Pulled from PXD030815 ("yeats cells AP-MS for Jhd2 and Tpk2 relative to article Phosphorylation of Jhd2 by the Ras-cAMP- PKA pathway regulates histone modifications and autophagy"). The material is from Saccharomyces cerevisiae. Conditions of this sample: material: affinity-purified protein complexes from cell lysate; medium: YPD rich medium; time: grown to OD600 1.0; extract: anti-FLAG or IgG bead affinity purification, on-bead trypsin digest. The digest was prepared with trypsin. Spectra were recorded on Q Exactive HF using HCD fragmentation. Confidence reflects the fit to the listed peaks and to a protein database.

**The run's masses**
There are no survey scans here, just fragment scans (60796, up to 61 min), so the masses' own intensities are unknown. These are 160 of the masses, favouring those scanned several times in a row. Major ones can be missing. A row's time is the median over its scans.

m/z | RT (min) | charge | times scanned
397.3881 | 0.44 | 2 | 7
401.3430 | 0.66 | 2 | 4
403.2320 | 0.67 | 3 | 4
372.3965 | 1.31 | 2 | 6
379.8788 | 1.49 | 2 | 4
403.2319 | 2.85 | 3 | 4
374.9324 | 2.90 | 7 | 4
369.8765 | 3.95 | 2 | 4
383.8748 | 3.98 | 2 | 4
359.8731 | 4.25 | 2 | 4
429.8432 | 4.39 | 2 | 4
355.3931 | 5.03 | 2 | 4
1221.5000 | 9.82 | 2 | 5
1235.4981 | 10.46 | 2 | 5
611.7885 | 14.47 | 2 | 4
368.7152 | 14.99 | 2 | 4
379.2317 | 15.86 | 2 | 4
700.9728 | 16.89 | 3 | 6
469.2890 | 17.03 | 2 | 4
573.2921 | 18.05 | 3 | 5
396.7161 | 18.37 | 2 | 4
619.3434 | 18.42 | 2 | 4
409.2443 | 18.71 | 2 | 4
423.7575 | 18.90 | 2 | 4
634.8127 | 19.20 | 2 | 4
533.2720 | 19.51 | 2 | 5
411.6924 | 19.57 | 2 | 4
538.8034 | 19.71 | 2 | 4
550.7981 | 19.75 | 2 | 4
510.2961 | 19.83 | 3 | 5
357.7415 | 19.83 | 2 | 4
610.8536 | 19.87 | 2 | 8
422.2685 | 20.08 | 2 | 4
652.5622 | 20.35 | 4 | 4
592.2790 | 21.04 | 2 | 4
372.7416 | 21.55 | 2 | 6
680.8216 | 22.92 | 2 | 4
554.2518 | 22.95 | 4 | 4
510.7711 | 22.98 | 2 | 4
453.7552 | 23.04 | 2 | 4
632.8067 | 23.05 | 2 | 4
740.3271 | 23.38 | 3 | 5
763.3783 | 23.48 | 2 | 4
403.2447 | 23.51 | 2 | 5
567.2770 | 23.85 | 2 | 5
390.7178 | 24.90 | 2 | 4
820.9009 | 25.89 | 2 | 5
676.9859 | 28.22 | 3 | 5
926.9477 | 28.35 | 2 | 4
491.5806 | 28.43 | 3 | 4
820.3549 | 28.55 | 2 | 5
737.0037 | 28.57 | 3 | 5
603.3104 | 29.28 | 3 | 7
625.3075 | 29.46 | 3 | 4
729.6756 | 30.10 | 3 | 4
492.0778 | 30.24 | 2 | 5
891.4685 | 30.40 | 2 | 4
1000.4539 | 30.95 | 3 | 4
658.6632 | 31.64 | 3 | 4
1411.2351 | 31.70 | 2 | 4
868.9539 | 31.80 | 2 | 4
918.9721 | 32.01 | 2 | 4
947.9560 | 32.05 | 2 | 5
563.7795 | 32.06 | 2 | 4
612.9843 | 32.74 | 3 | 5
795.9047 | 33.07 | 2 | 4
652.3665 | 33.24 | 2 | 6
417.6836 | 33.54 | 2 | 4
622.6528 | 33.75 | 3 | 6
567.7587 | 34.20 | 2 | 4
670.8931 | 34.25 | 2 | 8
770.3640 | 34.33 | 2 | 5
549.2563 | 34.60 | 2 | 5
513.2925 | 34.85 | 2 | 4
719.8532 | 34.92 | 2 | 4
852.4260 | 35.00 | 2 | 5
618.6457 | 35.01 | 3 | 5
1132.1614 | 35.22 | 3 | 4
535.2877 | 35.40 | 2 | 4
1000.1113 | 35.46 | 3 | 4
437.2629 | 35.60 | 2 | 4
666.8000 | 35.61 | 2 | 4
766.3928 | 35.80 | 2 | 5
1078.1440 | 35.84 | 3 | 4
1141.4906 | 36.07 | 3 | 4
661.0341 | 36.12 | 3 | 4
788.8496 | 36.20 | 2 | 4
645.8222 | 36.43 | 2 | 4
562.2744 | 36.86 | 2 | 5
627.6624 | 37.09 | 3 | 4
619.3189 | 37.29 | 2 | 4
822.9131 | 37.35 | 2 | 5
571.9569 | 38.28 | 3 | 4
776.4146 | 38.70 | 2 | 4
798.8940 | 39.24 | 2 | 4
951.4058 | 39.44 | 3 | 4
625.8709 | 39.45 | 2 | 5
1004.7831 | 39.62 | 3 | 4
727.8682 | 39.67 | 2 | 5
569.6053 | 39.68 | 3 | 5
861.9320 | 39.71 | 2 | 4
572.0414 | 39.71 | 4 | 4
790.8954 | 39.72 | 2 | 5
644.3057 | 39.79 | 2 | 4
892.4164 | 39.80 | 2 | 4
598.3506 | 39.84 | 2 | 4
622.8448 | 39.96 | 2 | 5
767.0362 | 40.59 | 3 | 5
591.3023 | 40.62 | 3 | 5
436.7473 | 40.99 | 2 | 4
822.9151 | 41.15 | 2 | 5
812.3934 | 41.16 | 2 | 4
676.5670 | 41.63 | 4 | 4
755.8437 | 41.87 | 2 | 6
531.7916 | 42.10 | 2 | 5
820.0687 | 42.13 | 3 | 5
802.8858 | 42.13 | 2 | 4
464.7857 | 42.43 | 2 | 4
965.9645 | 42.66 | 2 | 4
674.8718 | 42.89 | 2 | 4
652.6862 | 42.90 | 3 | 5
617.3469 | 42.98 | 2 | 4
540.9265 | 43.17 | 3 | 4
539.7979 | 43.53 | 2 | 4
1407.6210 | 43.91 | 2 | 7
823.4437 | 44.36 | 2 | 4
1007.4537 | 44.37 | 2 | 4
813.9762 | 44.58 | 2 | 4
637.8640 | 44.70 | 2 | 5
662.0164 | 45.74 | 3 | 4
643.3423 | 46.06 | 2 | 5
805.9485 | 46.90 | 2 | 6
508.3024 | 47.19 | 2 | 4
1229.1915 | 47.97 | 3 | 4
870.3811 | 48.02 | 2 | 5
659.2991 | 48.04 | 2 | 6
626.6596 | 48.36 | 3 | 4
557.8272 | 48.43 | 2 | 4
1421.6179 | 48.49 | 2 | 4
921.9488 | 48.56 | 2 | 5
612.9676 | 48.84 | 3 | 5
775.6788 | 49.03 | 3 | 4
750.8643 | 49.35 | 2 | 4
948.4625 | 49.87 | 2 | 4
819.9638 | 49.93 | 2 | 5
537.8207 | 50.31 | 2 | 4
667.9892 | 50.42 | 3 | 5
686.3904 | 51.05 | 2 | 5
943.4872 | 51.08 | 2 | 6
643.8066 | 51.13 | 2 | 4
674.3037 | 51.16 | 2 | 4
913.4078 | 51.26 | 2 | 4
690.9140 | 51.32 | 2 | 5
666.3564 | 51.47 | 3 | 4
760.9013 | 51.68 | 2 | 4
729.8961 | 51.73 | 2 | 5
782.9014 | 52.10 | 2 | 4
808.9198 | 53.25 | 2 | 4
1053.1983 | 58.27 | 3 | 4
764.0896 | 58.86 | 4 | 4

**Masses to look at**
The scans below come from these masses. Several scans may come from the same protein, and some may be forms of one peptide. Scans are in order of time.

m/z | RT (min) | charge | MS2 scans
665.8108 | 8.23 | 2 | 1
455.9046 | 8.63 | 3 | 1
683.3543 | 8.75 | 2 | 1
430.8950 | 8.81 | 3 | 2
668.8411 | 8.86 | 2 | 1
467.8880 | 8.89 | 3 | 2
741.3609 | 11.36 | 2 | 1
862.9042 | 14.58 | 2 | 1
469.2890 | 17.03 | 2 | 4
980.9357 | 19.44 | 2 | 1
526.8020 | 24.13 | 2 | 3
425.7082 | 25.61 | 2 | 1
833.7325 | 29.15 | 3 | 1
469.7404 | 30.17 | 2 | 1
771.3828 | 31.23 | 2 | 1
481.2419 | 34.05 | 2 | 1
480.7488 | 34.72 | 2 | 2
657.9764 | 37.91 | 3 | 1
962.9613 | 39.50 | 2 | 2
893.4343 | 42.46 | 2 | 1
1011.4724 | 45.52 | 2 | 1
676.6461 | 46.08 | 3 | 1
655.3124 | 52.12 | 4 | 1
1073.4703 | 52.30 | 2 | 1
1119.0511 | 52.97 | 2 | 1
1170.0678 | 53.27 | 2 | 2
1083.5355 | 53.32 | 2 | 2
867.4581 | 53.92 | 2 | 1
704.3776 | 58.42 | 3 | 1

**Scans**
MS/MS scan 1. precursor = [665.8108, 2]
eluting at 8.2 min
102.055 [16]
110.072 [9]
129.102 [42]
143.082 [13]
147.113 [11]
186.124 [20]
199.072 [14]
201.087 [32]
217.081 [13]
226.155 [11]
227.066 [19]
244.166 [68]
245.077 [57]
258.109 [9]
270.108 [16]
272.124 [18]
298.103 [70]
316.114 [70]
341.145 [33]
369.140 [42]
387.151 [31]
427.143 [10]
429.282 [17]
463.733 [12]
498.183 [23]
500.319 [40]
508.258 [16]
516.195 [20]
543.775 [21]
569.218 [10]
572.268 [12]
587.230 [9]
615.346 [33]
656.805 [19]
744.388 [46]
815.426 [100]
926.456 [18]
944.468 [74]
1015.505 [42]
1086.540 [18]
Fragment annotation: 815.426 [y8], 944.468 [y9], 298.103 [b3-H2O], 316.114 [b3], 244.166 [y2], 245.077 [b2], 744.388 [y7], 1015.505 [y10], 129.102 [y1-H2O], 369.140 [b4-H2O], 500.319 [y5], 615.346 [y6], 201.087 [int(AE)], 387.151 [b4], 498.183 [b5-H2O], 543.775 [y11++], 186.124 [int(GK)], 516.195 [b5], 656.805 [precursor-H2O++], 227.066 [b2-H2O], 272.124 [int(AAE)], 1086.540 [y11], 926.456 [y9-H2O], 429.282 [y4], 508.258 [y10++], 102.055 [a1], 143.082 [int(AA)], 217.081 [a2], 463.733 [y9-H2O++], 147.113 [y1], 226.155 [y2-H2O], 569.218 [b6-H2O], 587.230 [b6], 258.109 [int(DAA)]
Possible peptides:
- EDAAEAEDAGKPK	confident, 99%

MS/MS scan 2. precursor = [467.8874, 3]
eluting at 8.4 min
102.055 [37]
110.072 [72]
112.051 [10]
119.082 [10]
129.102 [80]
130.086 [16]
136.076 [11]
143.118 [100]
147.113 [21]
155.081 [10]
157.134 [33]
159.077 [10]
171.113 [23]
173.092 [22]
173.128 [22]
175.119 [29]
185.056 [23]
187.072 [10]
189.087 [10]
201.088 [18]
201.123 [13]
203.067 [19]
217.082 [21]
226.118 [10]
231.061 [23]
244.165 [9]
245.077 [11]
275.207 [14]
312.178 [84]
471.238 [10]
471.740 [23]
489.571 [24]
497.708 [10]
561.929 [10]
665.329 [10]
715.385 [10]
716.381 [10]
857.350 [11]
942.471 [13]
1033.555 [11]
Fragment annotation: 129.102 [y1-H2O], 102.055 [immonium E], 173.092 [a2], 147.113 [y1], 201.088 [b2], 130.086 [y1-NH3], 244.165 [y2]
Possible peptides:
- AEDAAEAEDAGKPK	possible, 60%

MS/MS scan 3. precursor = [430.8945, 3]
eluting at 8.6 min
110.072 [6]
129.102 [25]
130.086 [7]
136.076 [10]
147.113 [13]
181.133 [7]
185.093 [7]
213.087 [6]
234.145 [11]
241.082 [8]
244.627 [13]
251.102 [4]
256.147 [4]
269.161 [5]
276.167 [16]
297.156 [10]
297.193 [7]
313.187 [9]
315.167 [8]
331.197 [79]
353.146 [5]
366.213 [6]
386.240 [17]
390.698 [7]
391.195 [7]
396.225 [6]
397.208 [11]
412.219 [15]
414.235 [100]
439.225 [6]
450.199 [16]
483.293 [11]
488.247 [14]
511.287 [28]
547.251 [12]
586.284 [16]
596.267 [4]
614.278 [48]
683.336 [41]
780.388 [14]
Fragment annotation: 414.235 [b4], 331.197 [y3], 683.336 [y7], 511.287 [b5], 129.102 [y1-H2O], 386.240 [a4], 450.199 [int(PPSAD[Dehydrated])], 586.284 [y6], 780.388 [y8], 147.113 [y1], 547.251 [int(PPPSAD[Dehydrated])], 397.208 [b4-NH3], 483.293 [a5], 234.145 [y2], 297.156 [b3-H2O], 313.187 [y3-H2O], 315.167 [b3], 130.086 [y1-NH3], 185.093 [int(PS)], 390.698 [y8++], 396.225 [b4-H2O], 439.225 [y9++], 353.146 [int(PSAD[Dehydrated])], 256.147 [b5++]
Possible peptides:
- KADVPPPSAD[Dehydrated]PSK	possible, 50%
- KADVPPPS[Dehydrated]ADPSK	unlikely, 35%
Same sequence; the site is what is uncertain.

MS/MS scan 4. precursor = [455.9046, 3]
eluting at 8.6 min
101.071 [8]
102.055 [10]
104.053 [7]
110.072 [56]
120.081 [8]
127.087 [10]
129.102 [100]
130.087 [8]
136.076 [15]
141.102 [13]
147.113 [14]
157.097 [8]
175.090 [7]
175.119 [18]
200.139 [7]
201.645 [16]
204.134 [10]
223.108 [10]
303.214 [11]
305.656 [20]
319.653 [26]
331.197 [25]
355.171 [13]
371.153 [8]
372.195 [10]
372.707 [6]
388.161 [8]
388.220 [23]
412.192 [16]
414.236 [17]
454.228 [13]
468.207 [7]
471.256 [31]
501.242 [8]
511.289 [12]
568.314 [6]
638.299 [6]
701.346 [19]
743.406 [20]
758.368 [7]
Fragment annotation: 129.102 [y1-H2O], 471.256 [b4], 331.197 [y3], 701.346 [y7], 147.113 [y1], 454.228 [b4-NH3], 130.087 [y1-NH3], 157.097 [y3-H2O++], 371.153 [int(PSAD)], 468.207 [int(PPSAD)], 200.139 [b2], 372.707 [b7-H2O++], 568.314 [b5]
Possible peptides:
- KAD[Carbamidomethyl]VPPPSADPSK	unlikely, 30%

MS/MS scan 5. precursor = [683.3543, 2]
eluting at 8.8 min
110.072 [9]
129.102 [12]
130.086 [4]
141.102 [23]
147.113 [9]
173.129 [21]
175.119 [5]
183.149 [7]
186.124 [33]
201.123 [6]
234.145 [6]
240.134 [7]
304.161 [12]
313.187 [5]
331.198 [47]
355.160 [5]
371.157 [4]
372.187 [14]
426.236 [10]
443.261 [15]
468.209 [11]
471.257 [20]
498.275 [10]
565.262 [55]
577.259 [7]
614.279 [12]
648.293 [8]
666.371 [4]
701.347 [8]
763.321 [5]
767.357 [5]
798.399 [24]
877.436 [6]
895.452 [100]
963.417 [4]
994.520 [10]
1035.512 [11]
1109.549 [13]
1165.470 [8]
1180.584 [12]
Fragment annotation: 895.452 [y9], 565.262 [int(PPPSAD)], 331.198 [y3], 186.124 [b1], 798.399 [y8], 471.257 [b4], 443.261 [a4], 372.187 [b3], 1109.549 [y11], 129.102 [y1-H2O], 1180.584 [y12], 1035.512 [b10], 468.209 [int(PPSAD)], 994.520 [y10], 147.113 [y1], 701.347 [y7], 240.134 [b2-NH3], 234.145 [y2], 877.436 [y9-H2O], 355.160 [b3-NH3], 313.187 [y3-H2O], 130.086 [y1-NH3], 371.157 [int(PSAD)]
Possible peptides:
- [Carbamidomethyl]-KADVPPPSADPSK	likely, 80%
- K[Carbamidomethyl]ADVPPPSADPSK	unlikely, 10%
Same sequence; the site is what is uncertain.

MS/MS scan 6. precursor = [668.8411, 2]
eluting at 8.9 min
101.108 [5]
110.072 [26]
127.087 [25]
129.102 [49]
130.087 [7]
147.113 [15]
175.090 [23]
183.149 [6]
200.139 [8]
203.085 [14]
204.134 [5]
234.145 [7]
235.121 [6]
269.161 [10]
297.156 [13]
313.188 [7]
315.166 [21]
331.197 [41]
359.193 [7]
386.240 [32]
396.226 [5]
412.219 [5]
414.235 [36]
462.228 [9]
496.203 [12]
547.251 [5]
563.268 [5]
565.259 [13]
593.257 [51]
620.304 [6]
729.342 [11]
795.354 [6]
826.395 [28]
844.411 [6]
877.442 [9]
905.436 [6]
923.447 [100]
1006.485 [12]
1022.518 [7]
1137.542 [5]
Fragment annotation: 923.447 [y9], 593.257 [int(PPPS[Formyl]AD)], 129.102 [y1-H2O], 331.197 [y3], 414.235 [b4], 386.240 [a4], 826.395 [y8], 315.166 [b3], 147.113 [y1], 297.156 [b3-H2O], 1006.485 [b10], 496.203 [int(PPS[Formyl]AD)], 729.342 [y7], 462.228 [y9++], 200.139 [b2], 130.087 [y1-NH3], 1022.518 [y10], 234.145 [y2], 313.188 [y3-H2O], 905.436 [y9-H2O], 101.108 [a1], 396.226 [b4-H2O], 1137.542 [y11]
Possible peptides:
- KADVPPPS[Formyl]ADPSK	probable, 85%

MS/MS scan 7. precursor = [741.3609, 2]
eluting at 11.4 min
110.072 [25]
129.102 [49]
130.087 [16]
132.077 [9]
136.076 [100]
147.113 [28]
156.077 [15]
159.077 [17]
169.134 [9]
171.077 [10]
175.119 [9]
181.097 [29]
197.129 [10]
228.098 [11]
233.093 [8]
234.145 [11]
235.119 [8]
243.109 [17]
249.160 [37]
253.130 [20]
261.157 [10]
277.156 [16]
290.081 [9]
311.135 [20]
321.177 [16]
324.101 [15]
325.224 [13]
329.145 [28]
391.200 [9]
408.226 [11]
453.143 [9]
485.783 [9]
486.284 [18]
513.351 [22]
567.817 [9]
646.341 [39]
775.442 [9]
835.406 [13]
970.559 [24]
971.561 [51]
Fragment annotation: 136.076 [immonium Y], 129.102 [y1-H2O], 249.160 [a2], 147.113 [y1], 277.156 [b2], 130.087 [y1-NH3], 835.406 [y7], 408.226 [y3], 261.157 [y2], 391.200 [b3]
Possible peptides:
- YLNQQANNQFNK	confident, 99%

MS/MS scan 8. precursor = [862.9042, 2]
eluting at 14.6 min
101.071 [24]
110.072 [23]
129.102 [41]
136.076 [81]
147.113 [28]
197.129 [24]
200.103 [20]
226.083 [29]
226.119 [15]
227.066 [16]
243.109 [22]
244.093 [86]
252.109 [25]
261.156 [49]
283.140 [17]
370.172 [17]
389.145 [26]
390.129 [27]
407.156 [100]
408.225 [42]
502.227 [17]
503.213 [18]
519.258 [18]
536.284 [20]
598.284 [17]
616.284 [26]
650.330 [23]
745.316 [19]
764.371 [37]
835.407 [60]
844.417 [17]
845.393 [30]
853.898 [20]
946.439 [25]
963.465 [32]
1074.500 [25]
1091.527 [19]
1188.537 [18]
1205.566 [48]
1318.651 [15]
Against scan 7, the neutral mass is about 243.09 Da heavier. Recurring here: scan 7's y1, y2, y3 and y7.
Fragment annotation: 407.156 [b3], 244.093 [b2], 136.076 [immonium Y], 835.407 [y7], 261.156 [y2], 1205.566 [y10], 408.225 [y3], 129.102 [y1-H2O], 764.371 [y6], 963.465 [y8], 226.083 [b2-H2O], 147.113 [y1], 390.129 [b3-NH3], 389.145 [b3-H2O], 946.439 [y8-NH3], 1074.500 [y9-NH3], 101.071 [a1], 650.330 [y5], 243.109 [int(NQ)], 536.284 [y4], 200.103 [int(QA)], 853.898 [precursor-H2O++], 1091.527 [y9], 745.316 [b6-NH3], 503.213 [b4-NH3], 519.258 [y4-NH3], 1188.537 [y10-NH3], 502.227 [b4-H2O], 227.066 [b2-NH3], 1318.651 [y11]
Possible peptides:
- QDYLNQQANNQFNK	confident, 99%

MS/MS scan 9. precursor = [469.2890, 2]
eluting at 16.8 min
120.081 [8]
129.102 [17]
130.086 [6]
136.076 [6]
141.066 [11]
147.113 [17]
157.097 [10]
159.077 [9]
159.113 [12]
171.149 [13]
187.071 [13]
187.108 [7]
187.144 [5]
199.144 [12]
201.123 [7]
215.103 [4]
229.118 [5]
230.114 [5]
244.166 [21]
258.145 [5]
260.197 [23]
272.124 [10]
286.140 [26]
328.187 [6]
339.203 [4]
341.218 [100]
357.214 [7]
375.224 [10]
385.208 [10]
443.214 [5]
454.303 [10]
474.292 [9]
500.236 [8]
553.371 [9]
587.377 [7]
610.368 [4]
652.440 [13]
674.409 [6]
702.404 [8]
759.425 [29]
Fragment annotation: 341.218 [y3], 286.140 [b3], 244.166 [y2], 147.113 [y1], 129.102 [y1-H2O], 652.440 [y6], 171.149 [int(VV-CO)], 187.071 [b2], 199.144 [int(VV)], 454.303 [y4], 385.208 [b4], 159.077 [a2], 553.371 [y5], 187.108 [int(DV-CO)], 357.214 [a4], 130.086 [y1-NH3], 258.145 [a3], 215.103 [int(DV)]
Possible peptides:
- ADVVVLPPK	confident, 99%

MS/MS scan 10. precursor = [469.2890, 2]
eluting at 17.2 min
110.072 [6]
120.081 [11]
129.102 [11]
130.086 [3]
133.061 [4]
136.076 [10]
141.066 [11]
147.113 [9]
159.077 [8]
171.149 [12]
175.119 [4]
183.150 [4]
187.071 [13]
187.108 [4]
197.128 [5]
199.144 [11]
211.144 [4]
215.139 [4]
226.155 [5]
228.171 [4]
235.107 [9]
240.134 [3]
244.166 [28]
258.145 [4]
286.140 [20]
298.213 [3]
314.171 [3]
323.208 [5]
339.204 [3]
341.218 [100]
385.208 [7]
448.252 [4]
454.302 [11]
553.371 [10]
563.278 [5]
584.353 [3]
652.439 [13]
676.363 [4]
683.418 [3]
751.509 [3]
The same precursor as scan 9 and at about the same time. The peaks in common include scan 9's b3, b4, y1, y2, y3, y4, y5 and y6.
Fragment annotation: 341.218 [y3], 244.166 [y2], 286.140 [b3], 652.439 [y6], 187.071 [b2], 171.149 [int(VV-CO)], 129.102 [y1-H2O], 199.144 [int(VV)], 454.302 [y4], 553.371 [y5], 147.113 [y1], 159.077 [a2], 385.208 [b4], 226.155 [y2-H2O], 323.208 [y3-H2O], 258.145 [a3], 183.150 [int(LP-CO)], 211.144 [int(LP)], 130.086 [y1-NH3], 298.213 [int(VVV)], 751.509 [y7], 314.171 [int(DVV)]
Possible peptides:
- ADVVVLPPK	confident, 99%

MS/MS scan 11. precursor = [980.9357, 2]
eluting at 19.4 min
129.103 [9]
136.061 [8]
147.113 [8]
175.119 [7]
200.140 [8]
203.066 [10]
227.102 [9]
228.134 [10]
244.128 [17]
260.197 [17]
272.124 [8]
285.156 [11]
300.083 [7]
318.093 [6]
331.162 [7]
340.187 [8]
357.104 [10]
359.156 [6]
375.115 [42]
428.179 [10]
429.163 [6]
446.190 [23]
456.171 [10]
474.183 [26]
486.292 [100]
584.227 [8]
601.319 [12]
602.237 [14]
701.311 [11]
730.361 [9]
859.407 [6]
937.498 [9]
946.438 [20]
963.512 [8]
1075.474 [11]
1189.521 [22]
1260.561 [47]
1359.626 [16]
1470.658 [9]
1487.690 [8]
Fragment annotation: 486.292 [y4], 1260.561 [y11], 375.115 [b4], 474.183 [b5], 446.190 [a5], 1189.521 [y10], 946.438 [y8], 260.197 [y2], 1359.626 [y12], 602.237 [b6], 601.319 [y5], 285.156 [int(GVQ)], 701.311 [b7], 1075.474 [y9], 456.171 [b5-H2O], 228.134 [int(VQ)], 203.066 [b2], 357.104 [b4-H2O], 227.102 [int(PE)], 129.103 [y1-H2O], 730.361 [y6], 1470.658 [y13-NH3], 1487.690 [y13], 272.124 [int(DGV)], 147.113 [y1], 340.187 [int(PEL)], 200.140 [int(VQ-CO)], 584.227 [b6-H2O], 300.083 [b3-H2O], 318.093 [b3], 359.156 [int(SDGV)], 859.407 [y7]
Possible peptides:
- DSDGVQVANESEEDPELK	confident, 99%

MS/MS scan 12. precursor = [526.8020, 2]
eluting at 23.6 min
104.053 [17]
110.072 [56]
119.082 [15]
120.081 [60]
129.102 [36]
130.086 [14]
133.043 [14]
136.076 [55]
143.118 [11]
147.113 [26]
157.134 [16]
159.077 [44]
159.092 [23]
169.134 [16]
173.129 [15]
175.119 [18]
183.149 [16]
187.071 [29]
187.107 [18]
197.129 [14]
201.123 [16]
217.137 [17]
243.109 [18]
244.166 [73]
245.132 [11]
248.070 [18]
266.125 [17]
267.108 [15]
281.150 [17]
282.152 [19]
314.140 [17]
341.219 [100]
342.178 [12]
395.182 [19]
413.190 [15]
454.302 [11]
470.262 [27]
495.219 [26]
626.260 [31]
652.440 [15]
Relative to scan 9, the neutral mass is about 115.03 Da heavier. Shared peaks include scan 9's y1, y2, y3, y4 and y6.
Fragment annotation: 341.219 [y3], 244.166 [y2], 159.077 [a2], 129.102 [y1-H2O], 187.071 [b2], 147.113 [y1], 652.440 [y6], 130.086 [y1-NH3], 454.302 [y4]
Possible peptides:
- DADVVVLPPK	confident, 99%

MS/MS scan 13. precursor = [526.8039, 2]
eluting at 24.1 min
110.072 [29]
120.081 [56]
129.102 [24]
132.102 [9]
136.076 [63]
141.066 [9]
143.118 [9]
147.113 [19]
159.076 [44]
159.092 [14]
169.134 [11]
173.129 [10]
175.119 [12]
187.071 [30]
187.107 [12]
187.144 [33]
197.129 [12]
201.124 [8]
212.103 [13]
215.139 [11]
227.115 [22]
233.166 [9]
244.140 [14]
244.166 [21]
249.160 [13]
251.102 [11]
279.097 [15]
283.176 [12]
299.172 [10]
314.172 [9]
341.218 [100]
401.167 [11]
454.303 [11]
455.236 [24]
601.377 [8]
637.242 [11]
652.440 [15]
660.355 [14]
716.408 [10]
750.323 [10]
Same precursor as scan 12. Shared peaks include that scan's b2, y1, y2, y3, y4 and y6.
Fragment annotation: 341.218 [y3], 159.076 [a2], 187.071 [b2], 129.102 [y1-H2O], 244.166 [y2], 147.113 [y1], 652.440 [y6], 454.303 [y4], 401.167 [b4], 314.172 [int(DVV)]
Possible peptides:
- DADVVVLPPK	confident, 99%

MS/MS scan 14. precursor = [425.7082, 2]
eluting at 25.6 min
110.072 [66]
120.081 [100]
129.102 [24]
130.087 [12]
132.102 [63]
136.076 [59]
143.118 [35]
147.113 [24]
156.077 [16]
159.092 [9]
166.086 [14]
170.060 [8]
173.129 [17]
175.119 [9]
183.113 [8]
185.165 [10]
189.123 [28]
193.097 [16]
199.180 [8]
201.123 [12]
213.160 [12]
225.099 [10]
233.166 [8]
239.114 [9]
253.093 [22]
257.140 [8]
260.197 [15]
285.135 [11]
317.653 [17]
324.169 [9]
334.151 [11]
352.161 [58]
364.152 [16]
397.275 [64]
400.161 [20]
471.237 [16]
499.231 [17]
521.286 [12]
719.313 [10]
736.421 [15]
Fragment annotation: 120.081 [immonium F], 110.072 [immonium H], 132.102 [y1], 136.076 [immonium Y], 352.161 [b3], 189.123 [y2], 253.093 [int(DH)], 400.161 [int(DHF)], 499.231 [b4], 471.237 [a4], 334.151 [b3-H2O], 285.135 [int(HF)], 719.313 [b6], 225.099 [int(DH-CO)], 324.169 [a3], 257.140 [int(HF-CO)]
Possible peptides:
- VDHFYGL	probable, 90%

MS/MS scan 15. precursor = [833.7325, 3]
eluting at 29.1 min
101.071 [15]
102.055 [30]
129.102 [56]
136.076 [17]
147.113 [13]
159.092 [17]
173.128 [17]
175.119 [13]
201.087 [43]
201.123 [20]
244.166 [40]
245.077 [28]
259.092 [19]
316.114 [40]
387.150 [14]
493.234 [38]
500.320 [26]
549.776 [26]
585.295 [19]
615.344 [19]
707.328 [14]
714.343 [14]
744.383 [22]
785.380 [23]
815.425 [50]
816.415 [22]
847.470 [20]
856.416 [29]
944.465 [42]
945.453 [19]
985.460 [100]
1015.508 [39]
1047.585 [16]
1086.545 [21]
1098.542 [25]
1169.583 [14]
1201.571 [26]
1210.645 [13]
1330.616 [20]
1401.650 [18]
Against scan 1, this peptide measures about 1168.57 Da heavier. Recurring here: scan 1's y2, y5, y6, y7, y8, y9, y10 and y11.
Fragment annotation: 985.460 [b10], 129.102 [y1-H2O], 815.425 [y8], 201.087 [int(EA)], 944.465 [y9], 316.114 [int(AED)], 244.166 [y2], 1015.508 [y10], 493.234 [b10++], 102.055 [immonium E], 856.416 [b9], 245.077 [int(ED)], 549.776 [b11++], 500.320 [y5], 1201.571 [y12], 1098.542 [b11], 785.380 [b8], 744.383 [y7], 1086.545 [y11], 1330.616 [y13], 615.344 [y6], 585.295 [b12++], 1401.650 [y14], 101.071 [immonium Q], 707.328 [b14++], 714.343 [b7], 1169.583 [b12], 387.150 [int(AEDA)], 147.113 [y1]
Possible peptides:
- KEAQADAAAEIAEDAAEAEDAGKPK	confident, 99%

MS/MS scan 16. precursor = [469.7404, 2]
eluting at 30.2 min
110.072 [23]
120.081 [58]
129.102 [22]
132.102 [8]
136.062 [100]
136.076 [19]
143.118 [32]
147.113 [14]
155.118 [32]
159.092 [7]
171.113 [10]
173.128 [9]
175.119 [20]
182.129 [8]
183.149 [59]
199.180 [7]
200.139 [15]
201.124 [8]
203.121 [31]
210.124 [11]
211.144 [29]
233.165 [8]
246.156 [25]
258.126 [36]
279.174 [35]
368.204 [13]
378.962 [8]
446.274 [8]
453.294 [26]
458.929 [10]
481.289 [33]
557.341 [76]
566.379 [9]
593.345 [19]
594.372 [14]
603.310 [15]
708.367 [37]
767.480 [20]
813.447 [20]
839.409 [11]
Fragment annotation: 120.081 [immonium F], 708.367 [y6], 203.121 [a2], 175.119 [y1], 593.345 [y5], 839.409 [y7], 446.274 [y4]
Possible peptides:
- VMDFLTGR	confident, 99%

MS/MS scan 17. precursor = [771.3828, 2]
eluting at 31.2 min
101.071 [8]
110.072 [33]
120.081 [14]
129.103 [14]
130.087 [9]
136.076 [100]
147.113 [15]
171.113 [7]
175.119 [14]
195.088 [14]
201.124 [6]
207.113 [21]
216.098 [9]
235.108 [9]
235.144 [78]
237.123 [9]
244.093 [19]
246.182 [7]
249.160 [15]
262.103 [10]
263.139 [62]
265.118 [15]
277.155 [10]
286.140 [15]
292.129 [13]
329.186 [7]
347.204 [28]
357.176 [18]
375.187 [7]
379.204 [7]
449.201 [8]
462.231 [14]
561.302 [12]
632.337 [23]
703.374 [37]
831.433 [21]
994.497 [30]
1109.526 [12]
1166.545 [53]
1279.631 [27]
Fragment annotation: 136.076 [immonium Y], 110.072 [immonium H], 207.113 [a2], 357.176 [int(QEV)], 147.113 [y1], 129.103 [y1-H2O], 120.081 [immonium F], 235.108 [b2], 130.087 [y1-NH3], 101.071 [immonium Q], 246.182 [y2]
Possible peptides:
- SFYQEVHELYVK	possible, 60%

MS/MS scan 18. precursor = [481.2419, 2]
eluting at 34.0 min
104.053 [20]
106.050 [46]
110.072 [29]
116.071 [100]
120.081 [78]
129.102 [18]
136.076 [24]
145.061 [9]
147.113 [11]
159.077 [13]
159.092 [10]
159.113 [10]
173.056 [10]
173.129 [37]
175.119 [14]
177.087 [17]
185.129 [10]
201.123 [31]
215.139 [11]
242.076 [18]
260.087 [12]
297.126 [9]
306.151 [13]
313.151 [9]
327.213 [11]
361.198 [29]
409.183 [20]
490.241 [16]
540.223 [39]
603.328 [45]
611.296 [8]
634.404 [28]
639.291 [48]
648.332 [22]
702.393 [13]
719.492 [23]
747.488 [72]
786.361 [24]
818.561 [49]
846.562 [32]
Fragment annotation: 603.328 [y4], 361.198 [y2], 242.076 [b3-H2O], 490.241 [y3], 175.119 [y1], 702.393 [y5], 260.087 [b3], 173.056 [b2], 159.092 [immonium W], 145.061 [a2]
Possible peptides:
- N[Deamidated]GSVLEWR	confident, 98%

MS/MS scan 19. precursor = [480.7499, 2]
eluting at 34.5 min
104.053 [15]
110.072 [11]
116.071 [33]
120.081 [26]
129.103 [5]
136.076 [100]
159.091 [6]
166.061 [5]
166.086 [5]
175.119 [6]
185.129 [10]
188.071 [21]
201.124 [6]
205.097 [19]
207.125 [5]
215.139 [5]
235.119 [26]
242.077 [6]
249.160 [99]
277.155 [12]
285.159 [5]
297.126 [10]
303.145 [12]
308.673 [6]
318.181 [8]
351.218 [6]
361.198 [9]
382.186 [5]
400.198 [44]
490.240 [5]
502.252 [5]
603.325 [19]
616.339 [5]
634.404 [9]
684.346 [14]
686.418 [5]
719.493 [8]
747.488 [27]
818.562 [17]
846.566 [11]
Against scan 18, the neutral mass is about 0.98 Da lighter. The peaks in common include that scan's y1, y2, y3 and y4.
Fragment annotation: 603.325 [y4], 361.198 [y2], 242.077 [b3-NH3], 175.119 [y1], 159.091 [immonium W], 490.240 [y3]
Possible peptides:
- NGSVLEWR	probable, 90%

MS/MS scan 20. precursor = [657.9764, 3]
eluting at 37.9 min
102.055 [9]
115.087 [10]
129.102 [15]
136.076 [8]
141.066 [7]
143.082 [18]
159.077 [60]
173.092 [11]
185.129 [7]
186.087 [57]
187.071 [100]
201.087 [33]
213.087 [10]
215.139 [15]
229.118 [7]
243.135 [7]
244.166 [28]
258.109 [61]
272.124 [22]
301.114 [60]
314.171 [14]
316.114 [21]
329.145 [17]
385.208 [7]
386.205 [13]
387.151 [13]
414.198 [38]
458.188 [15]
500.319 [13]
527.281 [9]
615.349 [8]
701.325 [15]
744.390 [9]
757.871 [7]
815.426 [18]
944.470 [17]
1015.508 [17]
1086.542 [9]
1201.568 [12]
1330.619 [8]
Relative to scan 15, this peptide measures about 527.27 Da lighter. Shared peaks include scan 15's y6, y7, y8, y9, y10, y11, y12 and y13. Moved by the same mass: scan 15's b7 to 187.071 (b2 here), b8 to 258.109 (b3 here), b9 to 329.145 (b4 here), b10 to 458.188 (b5 here).
Fragment annotation: 187.071 [b2], 258.109 [b3], 159.077 [a2], 201.087 [int(AE)], 244.166 [y2], 272.124 [int(AAE)], 316.114 [int(AED)], 143.082 [int(AA)], 815.426 [y8], 1015.508 [y10], 329.145 [b4], 944.470 [y9], 458.188 [b5], 701.325 [y14++], 129.102 [y1-H2O], 215.139 [int(EI-CO)], 314.171 [int(AEI)], 387.151 [int(AEDA)], 500.319 [y5], 1201.568 [y12], 173.092 [int(AE-CO)], 115.087 [int(AA-CO)], 1086.542 [y11], 744.390 [y7], 102.055 [immonium E], 615.349 [y6], 1330.619 [y13], 185.129 [int(IA)], 757.871 [y15++], 243.135 [int(EI)], 385.208 [int(AAEI)]
Possible peptides:
- DAAAEIAEDAAEAEDAGKPK	confident, 99%

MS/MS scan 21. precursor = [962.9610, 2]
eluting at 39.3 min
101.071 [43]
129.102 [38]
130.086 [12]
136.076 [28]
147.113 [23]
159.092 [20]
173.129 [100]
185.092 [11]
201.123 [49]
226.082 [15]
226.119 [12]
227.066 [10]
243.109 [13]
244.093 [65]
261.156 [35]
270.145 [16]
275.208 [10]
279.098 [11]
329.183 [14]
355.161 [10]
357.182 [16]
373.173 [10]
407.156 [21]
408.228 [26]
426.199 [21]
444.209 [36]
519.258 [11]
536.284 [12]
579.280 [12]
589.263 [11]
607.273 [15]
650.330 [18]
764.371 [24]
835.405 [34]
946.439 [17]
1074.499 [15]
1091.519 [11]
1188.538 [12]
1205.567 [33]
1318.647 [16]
Against scan 8, the neutral mass is about 200.11 Da heavier. Recurring here: that scan's y3, y4, y5, y6, y7, y9, y10 and y11. Moved by the same mass: scan 8's b2 to 444.209 (b4 here), b3 to 607.273 (b5 here).
Fragment annotation: 173.129 [a2], 244.093 [int(QD)], 201.123 [b2], 101.071 [immonium Q], 129.102 [y1-H2O], 444.209 [b4], 261.156 [y2], 835.405 [y7], 1205.567 [y10], 136.076 [immonium Y], 408.228 [y3], 764.371 [y6], 147.113 [y1], 407.156 [int(QDY)], 426.199 [b4-H2O], 650.330 [y5], 946.439 [y8-NH3], 1318.647 [y11], 1074.499 [y9-NH3], 607.273 [b5], 329.183 [b3], 243.109 [int(NQ)], 579.280 [a5], 1188.538 [y10-NH3], 536.284 [y4], 130.086 [y1-NH3], 279.098 [int(DY)], 589.263 [b5-H2O], 1091.519 [y9], 519.258 [y4-NH3]
Possible peptides:
- SLQDYLNQQANNQFNK	confident, 99%

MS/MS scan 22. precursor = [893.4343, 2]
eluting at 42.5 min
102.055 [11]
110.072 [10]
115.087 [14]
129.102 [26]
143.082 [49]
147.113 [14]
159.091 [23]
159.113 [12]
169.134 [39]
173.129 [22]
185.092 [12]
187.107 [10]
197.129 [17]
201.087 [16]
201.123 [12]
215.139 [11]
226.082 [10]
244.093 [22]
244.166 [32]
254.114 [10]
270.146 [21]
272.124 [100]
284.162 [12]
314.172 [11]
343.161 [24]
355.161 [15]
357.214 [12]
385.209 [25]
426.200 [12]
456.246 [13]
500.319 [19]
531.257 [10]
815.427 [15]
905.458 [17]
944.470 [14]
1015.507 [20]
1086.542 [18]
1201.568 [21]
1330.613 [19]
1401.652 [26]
Relative to scan 20, this peptide measures about 186.05 Da lighter. Recurring here: that scan's y2, y5, y8, y9, y10, y11, y12 and y13.
Fragment annotation: 272.124 [b3], 143.082 [b2], 244.166 [y2], 129.102 [y1-H2O], 1401.652 [y14], 385.209 [b4], 343.161 [int(AAEA)], 244.093 [int(DAG)], 1201.568 [y12], 1015.507 [y10], 1330.613 [y13], 500.319 [y5], 1086.542 [y11], 201.087 [int(AE)], 815.427 [y8], 147.113 [y1], 115.087 [a2], 944.470 [y9], 456.246 [b5], 357.214 [a4], 314.172 [int(AEI)], 102.055 [immonium E], 254.114 [b3-H2O]
Possible peptides:
- AAEIAEDAAEAEDAGKPK	probable, 90%

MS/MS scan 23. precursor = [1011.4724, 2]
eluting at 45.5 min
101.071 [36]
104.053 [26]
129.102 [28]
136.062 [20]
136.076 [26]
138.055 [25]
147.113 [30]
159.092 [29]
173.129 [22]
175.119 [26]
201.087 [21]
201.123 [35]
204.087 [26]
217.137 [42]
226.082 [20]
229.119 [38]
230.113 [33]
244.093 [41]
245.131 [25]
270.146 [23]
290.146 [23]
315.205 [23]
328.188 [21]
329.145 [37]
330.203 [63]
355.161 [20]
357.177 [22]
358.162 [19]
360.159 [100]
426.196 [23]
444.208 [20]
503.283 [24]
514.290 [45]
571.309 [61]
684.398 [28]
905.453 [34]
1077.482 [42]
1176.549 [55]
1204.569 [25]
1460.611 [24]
Fragment annotation: 1176.549 [y10], 1077.482 [y9], 229.119 [b2], 101.071 [immonium Q], 201.123 [a2], 175.119 [y1], 290.146 [y2], 358.162 [b3]
Possible peptides:
- LDEFQNVVNTQSLEDDR	probable, 90%

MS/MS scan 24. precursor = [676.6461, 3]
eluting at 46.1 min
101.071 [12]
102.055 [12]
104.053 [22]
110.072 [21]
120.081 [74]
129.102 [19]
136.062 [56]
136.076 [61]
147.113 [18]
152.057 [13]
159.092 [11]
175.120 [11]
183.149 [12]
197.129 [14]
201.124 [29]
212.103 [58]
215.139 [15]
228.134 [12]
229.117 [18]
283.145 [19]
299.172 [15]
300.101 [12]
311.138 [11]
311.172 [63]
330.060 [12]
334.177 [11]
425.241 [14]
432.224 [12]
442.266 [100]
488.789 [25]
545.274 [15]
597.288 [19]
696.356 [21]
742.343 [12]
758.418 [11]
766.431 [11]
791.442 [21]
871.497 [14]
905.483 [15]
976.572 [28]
Fragment annotation: 120.081 [immonium F], 104.053 [immonium M], 791.442 [y7-H2O], 696.356 [y6], 110.072 [immonium H], 129.102 [y1-H2O], 597.288 [y5], 147.113 [y1], 102.055 [a1], 300.101 [b3-H2O], 742.343 [y12++]
Possible peptides:
- EGMNLTC[Carbamidomethyl]HEFIVSSFEK	probable, 90%

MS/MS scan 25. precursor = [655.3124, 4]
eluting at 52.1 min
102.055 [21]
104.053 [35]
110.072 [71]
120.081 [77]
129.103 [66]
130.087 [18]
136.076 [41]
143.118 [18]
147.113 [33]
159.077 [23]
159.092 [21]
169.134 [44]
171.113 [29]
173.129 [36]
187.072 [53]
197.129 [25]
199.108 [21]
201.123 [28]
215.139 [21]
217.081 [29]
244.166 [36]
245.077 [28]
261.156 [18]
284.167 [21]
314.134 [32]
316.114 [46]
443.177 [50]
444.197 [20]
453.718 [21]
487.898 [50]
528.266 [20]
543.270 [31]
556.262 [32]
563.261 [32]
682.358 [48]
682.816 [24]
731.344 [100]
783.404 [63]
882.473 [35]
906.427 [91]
Fragment annotation: 731.344 [y12++], 906.427 [y7], 110.072 [immonium H], 129.103 [y1-H2O], 443.177 [int(PTDE)], 487.898 [y12+++], 104.053 [immonium M], 147.113 [y1], 556.262 [int(PTDEL)], 314.134 [int(PTD)], 543.270 [y4], 682.816 [y11++], 199.108 [a2], 453.718 [y7++], 284.167 [y2], 159.092 [immonium W], 102.055 [a1], 444.197 [y3], 130.087 [y1-NH3]
Possible peptides:
- EPVSWVGTMGIPTDELPHEVC[Carbamidomethyl]HK	probable, 90%
Looks chimeric with: GEELVTPFGSFK, charge 2, m/z 655.84; its peaks: 187.072 [b2], 316.114 [b3], 528.266 [b5], 682.358 [y6], 783.404 [y7], 882.473 [y8]

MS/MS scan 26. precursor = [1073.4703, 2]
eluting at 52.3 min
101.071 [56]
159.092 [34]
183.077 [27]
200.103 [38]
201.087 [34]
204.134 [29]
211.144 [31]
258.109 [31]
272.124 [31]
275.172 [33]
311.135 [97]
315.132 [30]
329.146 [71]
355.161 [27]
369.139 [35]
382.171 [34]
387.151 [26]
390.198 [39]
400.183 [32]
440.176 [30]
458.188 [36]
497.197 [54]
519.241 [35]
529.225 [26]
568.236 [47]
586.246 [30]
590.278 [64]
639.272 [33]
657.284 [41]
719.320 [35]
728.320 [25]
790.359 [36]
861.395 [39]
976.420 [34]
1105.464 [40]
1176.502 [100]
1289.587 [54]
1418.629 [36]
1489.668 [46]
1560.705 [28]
Fragment annotation: 1176.502 [y12], 311.135 [b3-H2O], 329.146 [b3], 590.278 [y6], 101.071 [immonium Q], 497.197 [b5-H2O], 1289.587 [y13], 568.236 [b6-H2O], 1489.668 [y15], 657.284 [b7], 1105.464 [y11], 390.198 [y4], 861.395 [y9], 200.103 [int(AQ)], 790.359 [y8], 1418.629 [y14], 719.320 [y7], 519.241 [y5], 976.420 [y10], 201.087 [b2], 382.171 [b4-H2O], 639.272 [b7-H2O], 275.172 [y3], 400.183 [b4], 258.109 [int(ADA)], 272.124 [int(AAE)], 315.132 [int(QAD)], 586.246 [b6], 204.134 [y2], 1560.705 [y16], 183.077 [b2-H2O], 387.151 [int(AEDA)], 728.320 [b8]
Possible peptides:
- EAQADAAAEIAEDAAEAEDAGK	confident, 99%

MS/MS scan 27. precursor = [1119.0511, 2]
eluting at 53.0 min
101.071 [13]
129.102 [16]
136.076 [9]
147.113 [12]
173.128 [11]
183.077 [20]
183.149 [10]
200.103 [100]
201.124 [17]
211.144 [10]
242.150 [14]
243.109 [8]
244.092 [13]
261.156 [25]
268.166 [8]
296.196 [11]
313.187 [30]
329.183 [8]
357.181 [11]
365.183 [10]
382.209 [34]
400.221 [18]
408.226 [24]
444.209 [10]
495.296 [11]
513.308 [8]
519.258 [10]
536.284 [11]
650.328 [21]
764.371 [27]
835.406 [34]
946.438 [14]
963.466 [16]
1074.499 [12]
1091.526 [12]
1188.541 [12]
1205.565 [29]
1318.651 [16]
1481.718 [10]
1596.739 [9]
Relative to scan 21, the neutral mass is about 312.18 Da heavier. The peaks in common include scan 21's y3, y4, y5, y6, y7, y9, y10 and y11. Moved by the same mass: that scan's b2 to 513.308 (b5 here).
Fragment annotation: 200.103 [b2], 835.406 [y7], 382.209 [b4-H2O], 313.187 [b3], 1205.565 [y10], 764.371 [y6], 261.156 [y2], 408.226 [y3], 650.328 [y5], 183.077 [b2-NH3], 400.221 [b4], 201.124 [int(LS)], 1318.651 [y11], 129.102 [y1-H2O], 963.466 [y8], 242.150 [int(QL)], 946.438 [y8-NH3], 244.092 [int(QD)], 101.071 [immonium Q], 1074.499 [y9-NH3], 147.113 [y1], 1091.526 [y9], 1188.541 [y10-NH3], 536.284 [y4], 495.296 [b5-H2O], 173.128 [int(LS-CO)], 519.258 [y4-NH3], 1481.718 [y12], 444.209 [int(SLQD)], 136.076 [immonium Y], 1596.739 [y13], 329.183 [int(QLS)], 513.308 [b5], 243.109 [int(NQ)]
Possible peptides:
- AQLSLQDYLNQQANNQFNK	confident, 99%

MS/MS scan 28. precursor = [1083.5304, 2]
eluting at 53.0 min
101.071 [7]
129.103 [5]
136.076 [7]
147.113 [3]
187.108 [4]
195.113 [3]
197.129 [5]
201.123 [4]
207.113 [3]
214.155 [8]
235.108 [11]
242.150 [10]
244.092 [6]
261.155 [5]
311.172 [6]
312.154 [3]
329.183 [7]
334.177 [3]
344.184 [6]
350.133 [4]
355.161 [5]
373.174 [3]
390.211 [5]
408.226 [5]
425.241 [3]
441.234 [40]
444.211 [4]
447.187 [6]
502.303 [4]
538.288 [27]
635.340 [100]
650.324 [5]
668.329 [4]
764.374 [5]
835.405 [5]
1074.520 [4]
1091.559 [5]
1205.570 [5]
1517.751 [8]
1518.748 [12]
Compared with scan 27, this peptide measures about 71.04 Da lighter. The peaks in common include that scan's y1, y2, y3, y5, y6, y7 and y10. Moved by the same mass: that scan's b3 to 242.150 (b2 here), b4 to 329.183 (b3 here).
Fragment annotation: 242.150 [b2], 214.155 [a2], 136.076 [immonium Y], 329.183 [b3], 101.071 [a1], 311.172 [b3-H2O], 261.155 [y2], 129.103 [y1-H2O], 835.405 [y7], 408.226 [y3], 1205.570 [y10], 764.374 [y6], 390.211 [y3-H2O], 650.324 [y5], 1074.520 [precursor-H2O++], 668.329 [b6-NH3], 444.211 [int(SLQD)], 425.241 [b4-NH3], 147.113 [y1], 312.154 [b3-NH3]
Possible peptides:
- QLSLQDYLNQQANNQFNK	confident, 99%

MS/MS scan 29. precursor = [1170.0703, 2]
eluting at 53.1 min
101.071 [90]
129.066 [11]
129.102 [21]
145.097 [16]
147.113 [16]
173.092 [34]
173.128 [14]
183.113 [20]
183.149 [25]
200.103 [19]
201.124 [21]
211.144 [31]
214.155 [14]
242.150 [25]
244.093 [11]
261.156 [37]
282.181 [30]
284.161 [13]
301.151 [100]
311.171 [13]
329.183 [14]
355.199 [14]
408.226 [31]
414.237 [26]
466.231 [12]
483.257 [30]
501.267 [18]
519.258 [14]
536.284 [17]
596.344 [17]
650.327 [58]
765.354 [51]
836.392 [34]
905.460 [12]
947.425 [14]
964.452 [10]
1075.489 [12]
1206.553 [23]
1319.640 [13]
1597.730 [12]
Against scan 27, the neutral mass is about 102.04 Da heavier. The peaks in common include that scan's y1, y2, y3, y4 and y5.
Fragment annotation: 301.151 [b3], 101.071 [immonium Q], 650.327 [y5], 765.354 [y6], 261.156 [y2], 173.092 [b2], 836.392 [y7], 408.226 [y3], 483.257 [b5-H2O], 414.237 [b4], 242.150 [int(QL)], 1206.553 [y10], 129.102 [y1-H2O], 201.124 [int(LS)], 183.113 [int(LS-H2O)], 200.103 [int(AQ)], 501.267 [b5], 536.284 [y4], 596.344 [b6-H2O], 145.097 [a2], 147.113 [y1], 173.128 [int(LS-CO)], 947.425 [y8-NH3], 329.183 [int(QLS)], 214.155 [int(QL-CO)], 519.258 [y4-NH3], 311.171 [int(QLS-H2O)], 1319.640 [y11], 1597.730 [y13], 1075.489 [y9-NH3], 244.093 [int(QD)], 964.452 [y8]
Possible peptides:
- TAQLSLQDYLNQQAN[Deamidated]NQFNK	probable, 90%
- TAQLSLQDYLNQQANN[Deamidated]QFNK	unlikely, 10%
Same sequence; the site is what is uncertain.

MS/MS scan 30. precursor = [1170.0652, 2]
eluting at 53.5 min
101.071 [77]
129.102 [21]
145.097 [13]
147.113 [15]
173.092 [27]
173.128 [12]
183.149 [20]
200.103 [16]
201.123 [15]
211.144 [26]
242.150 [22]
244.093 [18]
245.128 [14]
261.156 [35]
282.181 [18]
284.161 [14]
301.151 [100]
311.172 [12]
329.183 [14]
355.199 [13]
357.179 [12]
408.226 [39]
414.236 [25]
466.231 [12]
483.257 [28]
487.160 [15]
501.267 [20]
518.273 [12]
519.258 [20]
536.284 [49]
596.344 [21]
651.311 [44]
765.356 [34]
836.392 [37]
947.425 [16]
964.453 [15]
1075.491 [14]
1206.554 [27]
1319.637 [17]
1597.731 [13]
Same precursor as scan 29 and at about the same time. A modification may sit on another residue here, which would move the fragments between the two sites. Shared peaks include scan 29's y3, y4, y6, y7, y8, y10, y11 and y13.
Fragment annotation: 301.151 [b3], 101.071 [immonium Q], 536.284 [y4], 651.311 [y5], 408.226 [y3], 836.392 [y7], 261.156 [y2], 765.356 [y6], 483.257 [b5-H2O], 173.092 [b2], 1206.554 [y10], 414.236 [b4], 242.150 [int(QL)], 129.102 [y1-H2O], 596.344 [b6-H2O], 501.267 [b5], 519.258 [y4-NH3], 244.093 [int(QD)], 1319.637 [y11], 200.103 [int(AQ)], 947.425 [y8-NH3], 964.453 [y8], 147.113 [y1], 201.123 [int(LS)], 329.183 [int(QLS)], 1075.491 [y9-NH3], 1597.731 [y13], 145.097 [a2], 311.172 [int(QLS-H2O)], 518.273 [y4-H2O], 357.179 [int(LQD)], 173.128 [int(LS-CO)]
Possible peptides:
- TAQLSLQDYLNQQANN[Deamidated]QFNK	confident, 99%

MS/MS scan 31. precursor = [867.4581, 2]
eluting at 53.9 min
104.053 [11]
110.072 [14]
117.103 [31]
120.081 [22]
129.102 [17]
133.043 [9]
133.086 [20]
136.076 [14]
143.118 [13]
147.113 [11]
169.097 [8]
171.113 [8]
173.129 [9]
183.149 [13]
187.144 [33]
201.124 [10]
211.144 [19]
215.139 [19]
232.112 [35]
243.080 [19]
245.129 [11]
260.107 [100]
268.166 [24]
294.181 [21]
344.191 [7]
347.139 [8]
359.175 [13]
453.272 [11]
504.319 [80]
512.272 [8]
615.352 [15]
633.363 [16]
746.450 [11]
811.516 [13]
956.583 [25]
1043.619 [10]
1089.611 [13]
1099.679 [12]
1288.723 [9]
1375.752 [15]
Fragment annotation: 260.107 [b2], 504.319 [y4], 232.112 [a2], 956.583 [y8], 120.081 [immonium F], 294.181 [y2], 211.144 [int(PI)], 129.102 [y1-H2O], 633.363 [y5], 1375.752 [y13], 615.352 [y5-H2O], 359.175 [b3], 183.149 [int(PI-CO)], 746.450 [y6], 147.113 [y1], 453.272 [int(PIIE)], 1043.619 [y9], 133.043 [immonium C(cam)], 1288.723 [y12], 347.139 [int(C[Carbamidomethyl]VS)]
Possible peptides:
- VC[Carbamidomethyl]VSGSTSPIIEPLFK	confident, 99%

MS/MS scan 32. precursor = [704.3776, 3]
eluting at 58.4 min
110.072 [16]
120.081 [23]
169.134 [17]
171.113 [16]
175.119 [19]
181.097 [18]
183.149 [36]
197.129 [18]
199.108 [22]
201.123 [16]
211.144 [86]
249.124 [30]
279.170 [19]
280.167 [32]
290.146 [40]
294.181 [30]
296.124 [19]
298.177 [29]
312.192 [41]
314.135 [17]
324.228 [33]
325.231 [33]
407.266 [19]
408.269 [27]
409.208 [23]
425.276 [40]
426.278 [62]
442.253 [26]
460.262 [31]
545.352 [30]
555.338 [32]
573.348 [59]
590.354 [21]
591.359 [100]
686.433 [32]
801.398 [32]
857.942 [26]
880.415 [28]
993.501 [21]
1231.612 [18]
Fragment annotation: 290.146 [y2], 280.167 [b3-H2O], 801.398 [y14++], 298.177 [b3], 880.415 [y7], 857.942 [y15++], 120.081 [immonium F], 993.501 [y8], 175.119 [y1], 1231.612 [y10], 197.129 [b2], 169.134 [a2], 110.072 [immonium H]
Possible peptides:
- VPTVIGEAITHINTLFDDR	confident, 99%

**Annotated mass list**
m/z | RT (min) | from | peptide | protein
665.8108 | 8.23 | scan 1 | EDAAEAEDAGKPK | STM1
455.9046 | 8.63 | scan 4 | KAD[Carbamidomethyl]VPPPSADPSK (only a guess) | STM1, if the peptide is right
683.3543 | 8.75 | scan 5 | [Carbamidomethyl]-KADVPPPSADPSK (site uncertain) | STM1
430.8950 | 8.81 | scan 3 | KADVPPPSAD[Dehydrated]PSK (site uncertain) | STM1
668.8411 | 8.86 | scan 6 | KADVPPPS[Formyl]ADPSK | STM1
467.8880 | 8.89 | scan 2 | AEDAAEAEDAGKPK (uncertain) | STM1, if the peptide is right
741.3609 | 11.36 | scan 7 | YLNQQANNQFNK | STM1
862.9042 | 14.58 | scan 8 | QDYLNQQANNQFNK | STM1
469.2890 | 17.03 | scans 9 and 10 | ADVVVLPPK | STM1
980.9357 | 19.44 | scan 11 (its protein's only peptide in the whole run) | DSDGVQVANESEEDPELK | PEX19 (rests on one peptide)
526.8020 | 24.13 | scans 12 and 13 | DADVVVLPPK | STM1
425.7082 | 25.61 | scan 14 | VDHFYGL | TRS20
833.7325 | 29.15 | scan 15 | KEAQADAAAEIAEDAAEAEDAGKPK | STM1
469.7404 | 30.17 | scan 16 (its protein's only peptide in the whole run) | VMDFLTGR | SSL2 (rests on one peptide)
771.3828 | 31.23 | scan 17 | SFYQEVHELYVK (uncertain) | TRS20, if the peptide is right
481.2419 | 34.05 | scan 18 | N[Deamidated]GSVLEWR | TPS3
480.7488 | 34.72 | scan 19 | NGSVLEWR | TPS3
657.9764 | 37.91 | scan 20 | DAAAEIAEDAAEAEDAGKPK | STM1
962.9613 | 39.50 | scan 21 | SLQDYLNQQANNQFNK | STM1
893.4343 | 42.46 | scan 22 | AAEIAEDAAEAEDAGKPK | STM1
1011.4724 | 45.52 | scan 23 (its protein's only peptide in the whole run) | LDEFQNVVNTQSLEDDR | GCN2 (rests on one peptide)
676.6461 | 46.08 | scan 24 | EGMNLTC[Carbamidomethyl]HEFIVSSFEK | TPS3
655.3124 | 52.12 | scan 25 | EPVSWVGTMGIPTDELPHEVC[Carbamidomethyl]HK | TPS3
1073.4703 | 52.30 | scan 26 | EAQADAAAEIAEDAAEAEDAGK | STM1
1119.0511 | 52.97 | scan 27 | AQLSLQDYLNQQANNQFNK | STM1
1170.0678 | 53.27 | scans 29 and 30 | TAQLSLQDYLNQQANN[Deamidated]QFNK | STM1
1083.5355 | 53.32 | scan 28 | QLSLQDYLNQQANNQFNK | STM1
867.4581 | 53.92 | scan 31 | VC[Carbamidomethyl]VSGSTSPIIEPLFK | TPS3
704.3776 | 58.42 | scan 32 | VPTVIGEAITHINTLFDDR | TPS3

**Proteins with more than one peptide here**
- Scans 1, 3, 5, 6, 7, 8, 9, 10, 12, 13, 15, 20, 21, 22, 26, 27, 28, 29 and 30: 14 peptides of Suppressor protein STM1 (STM1, P39015). These scans cover residues 14-23, 34-46 and 121-165 of its 273 residues. Scans 2 and 4 may belong here too.
- Scans 18, 19, 24, 25, 31 and 32: 5 peptides of Trehalose synthase complex regulatory subunit TPS3 (TPS3, P38426). These scans cover residues 341-363, 553-560, 674-690, 907-925 and 992-1007 of its 1054 residues.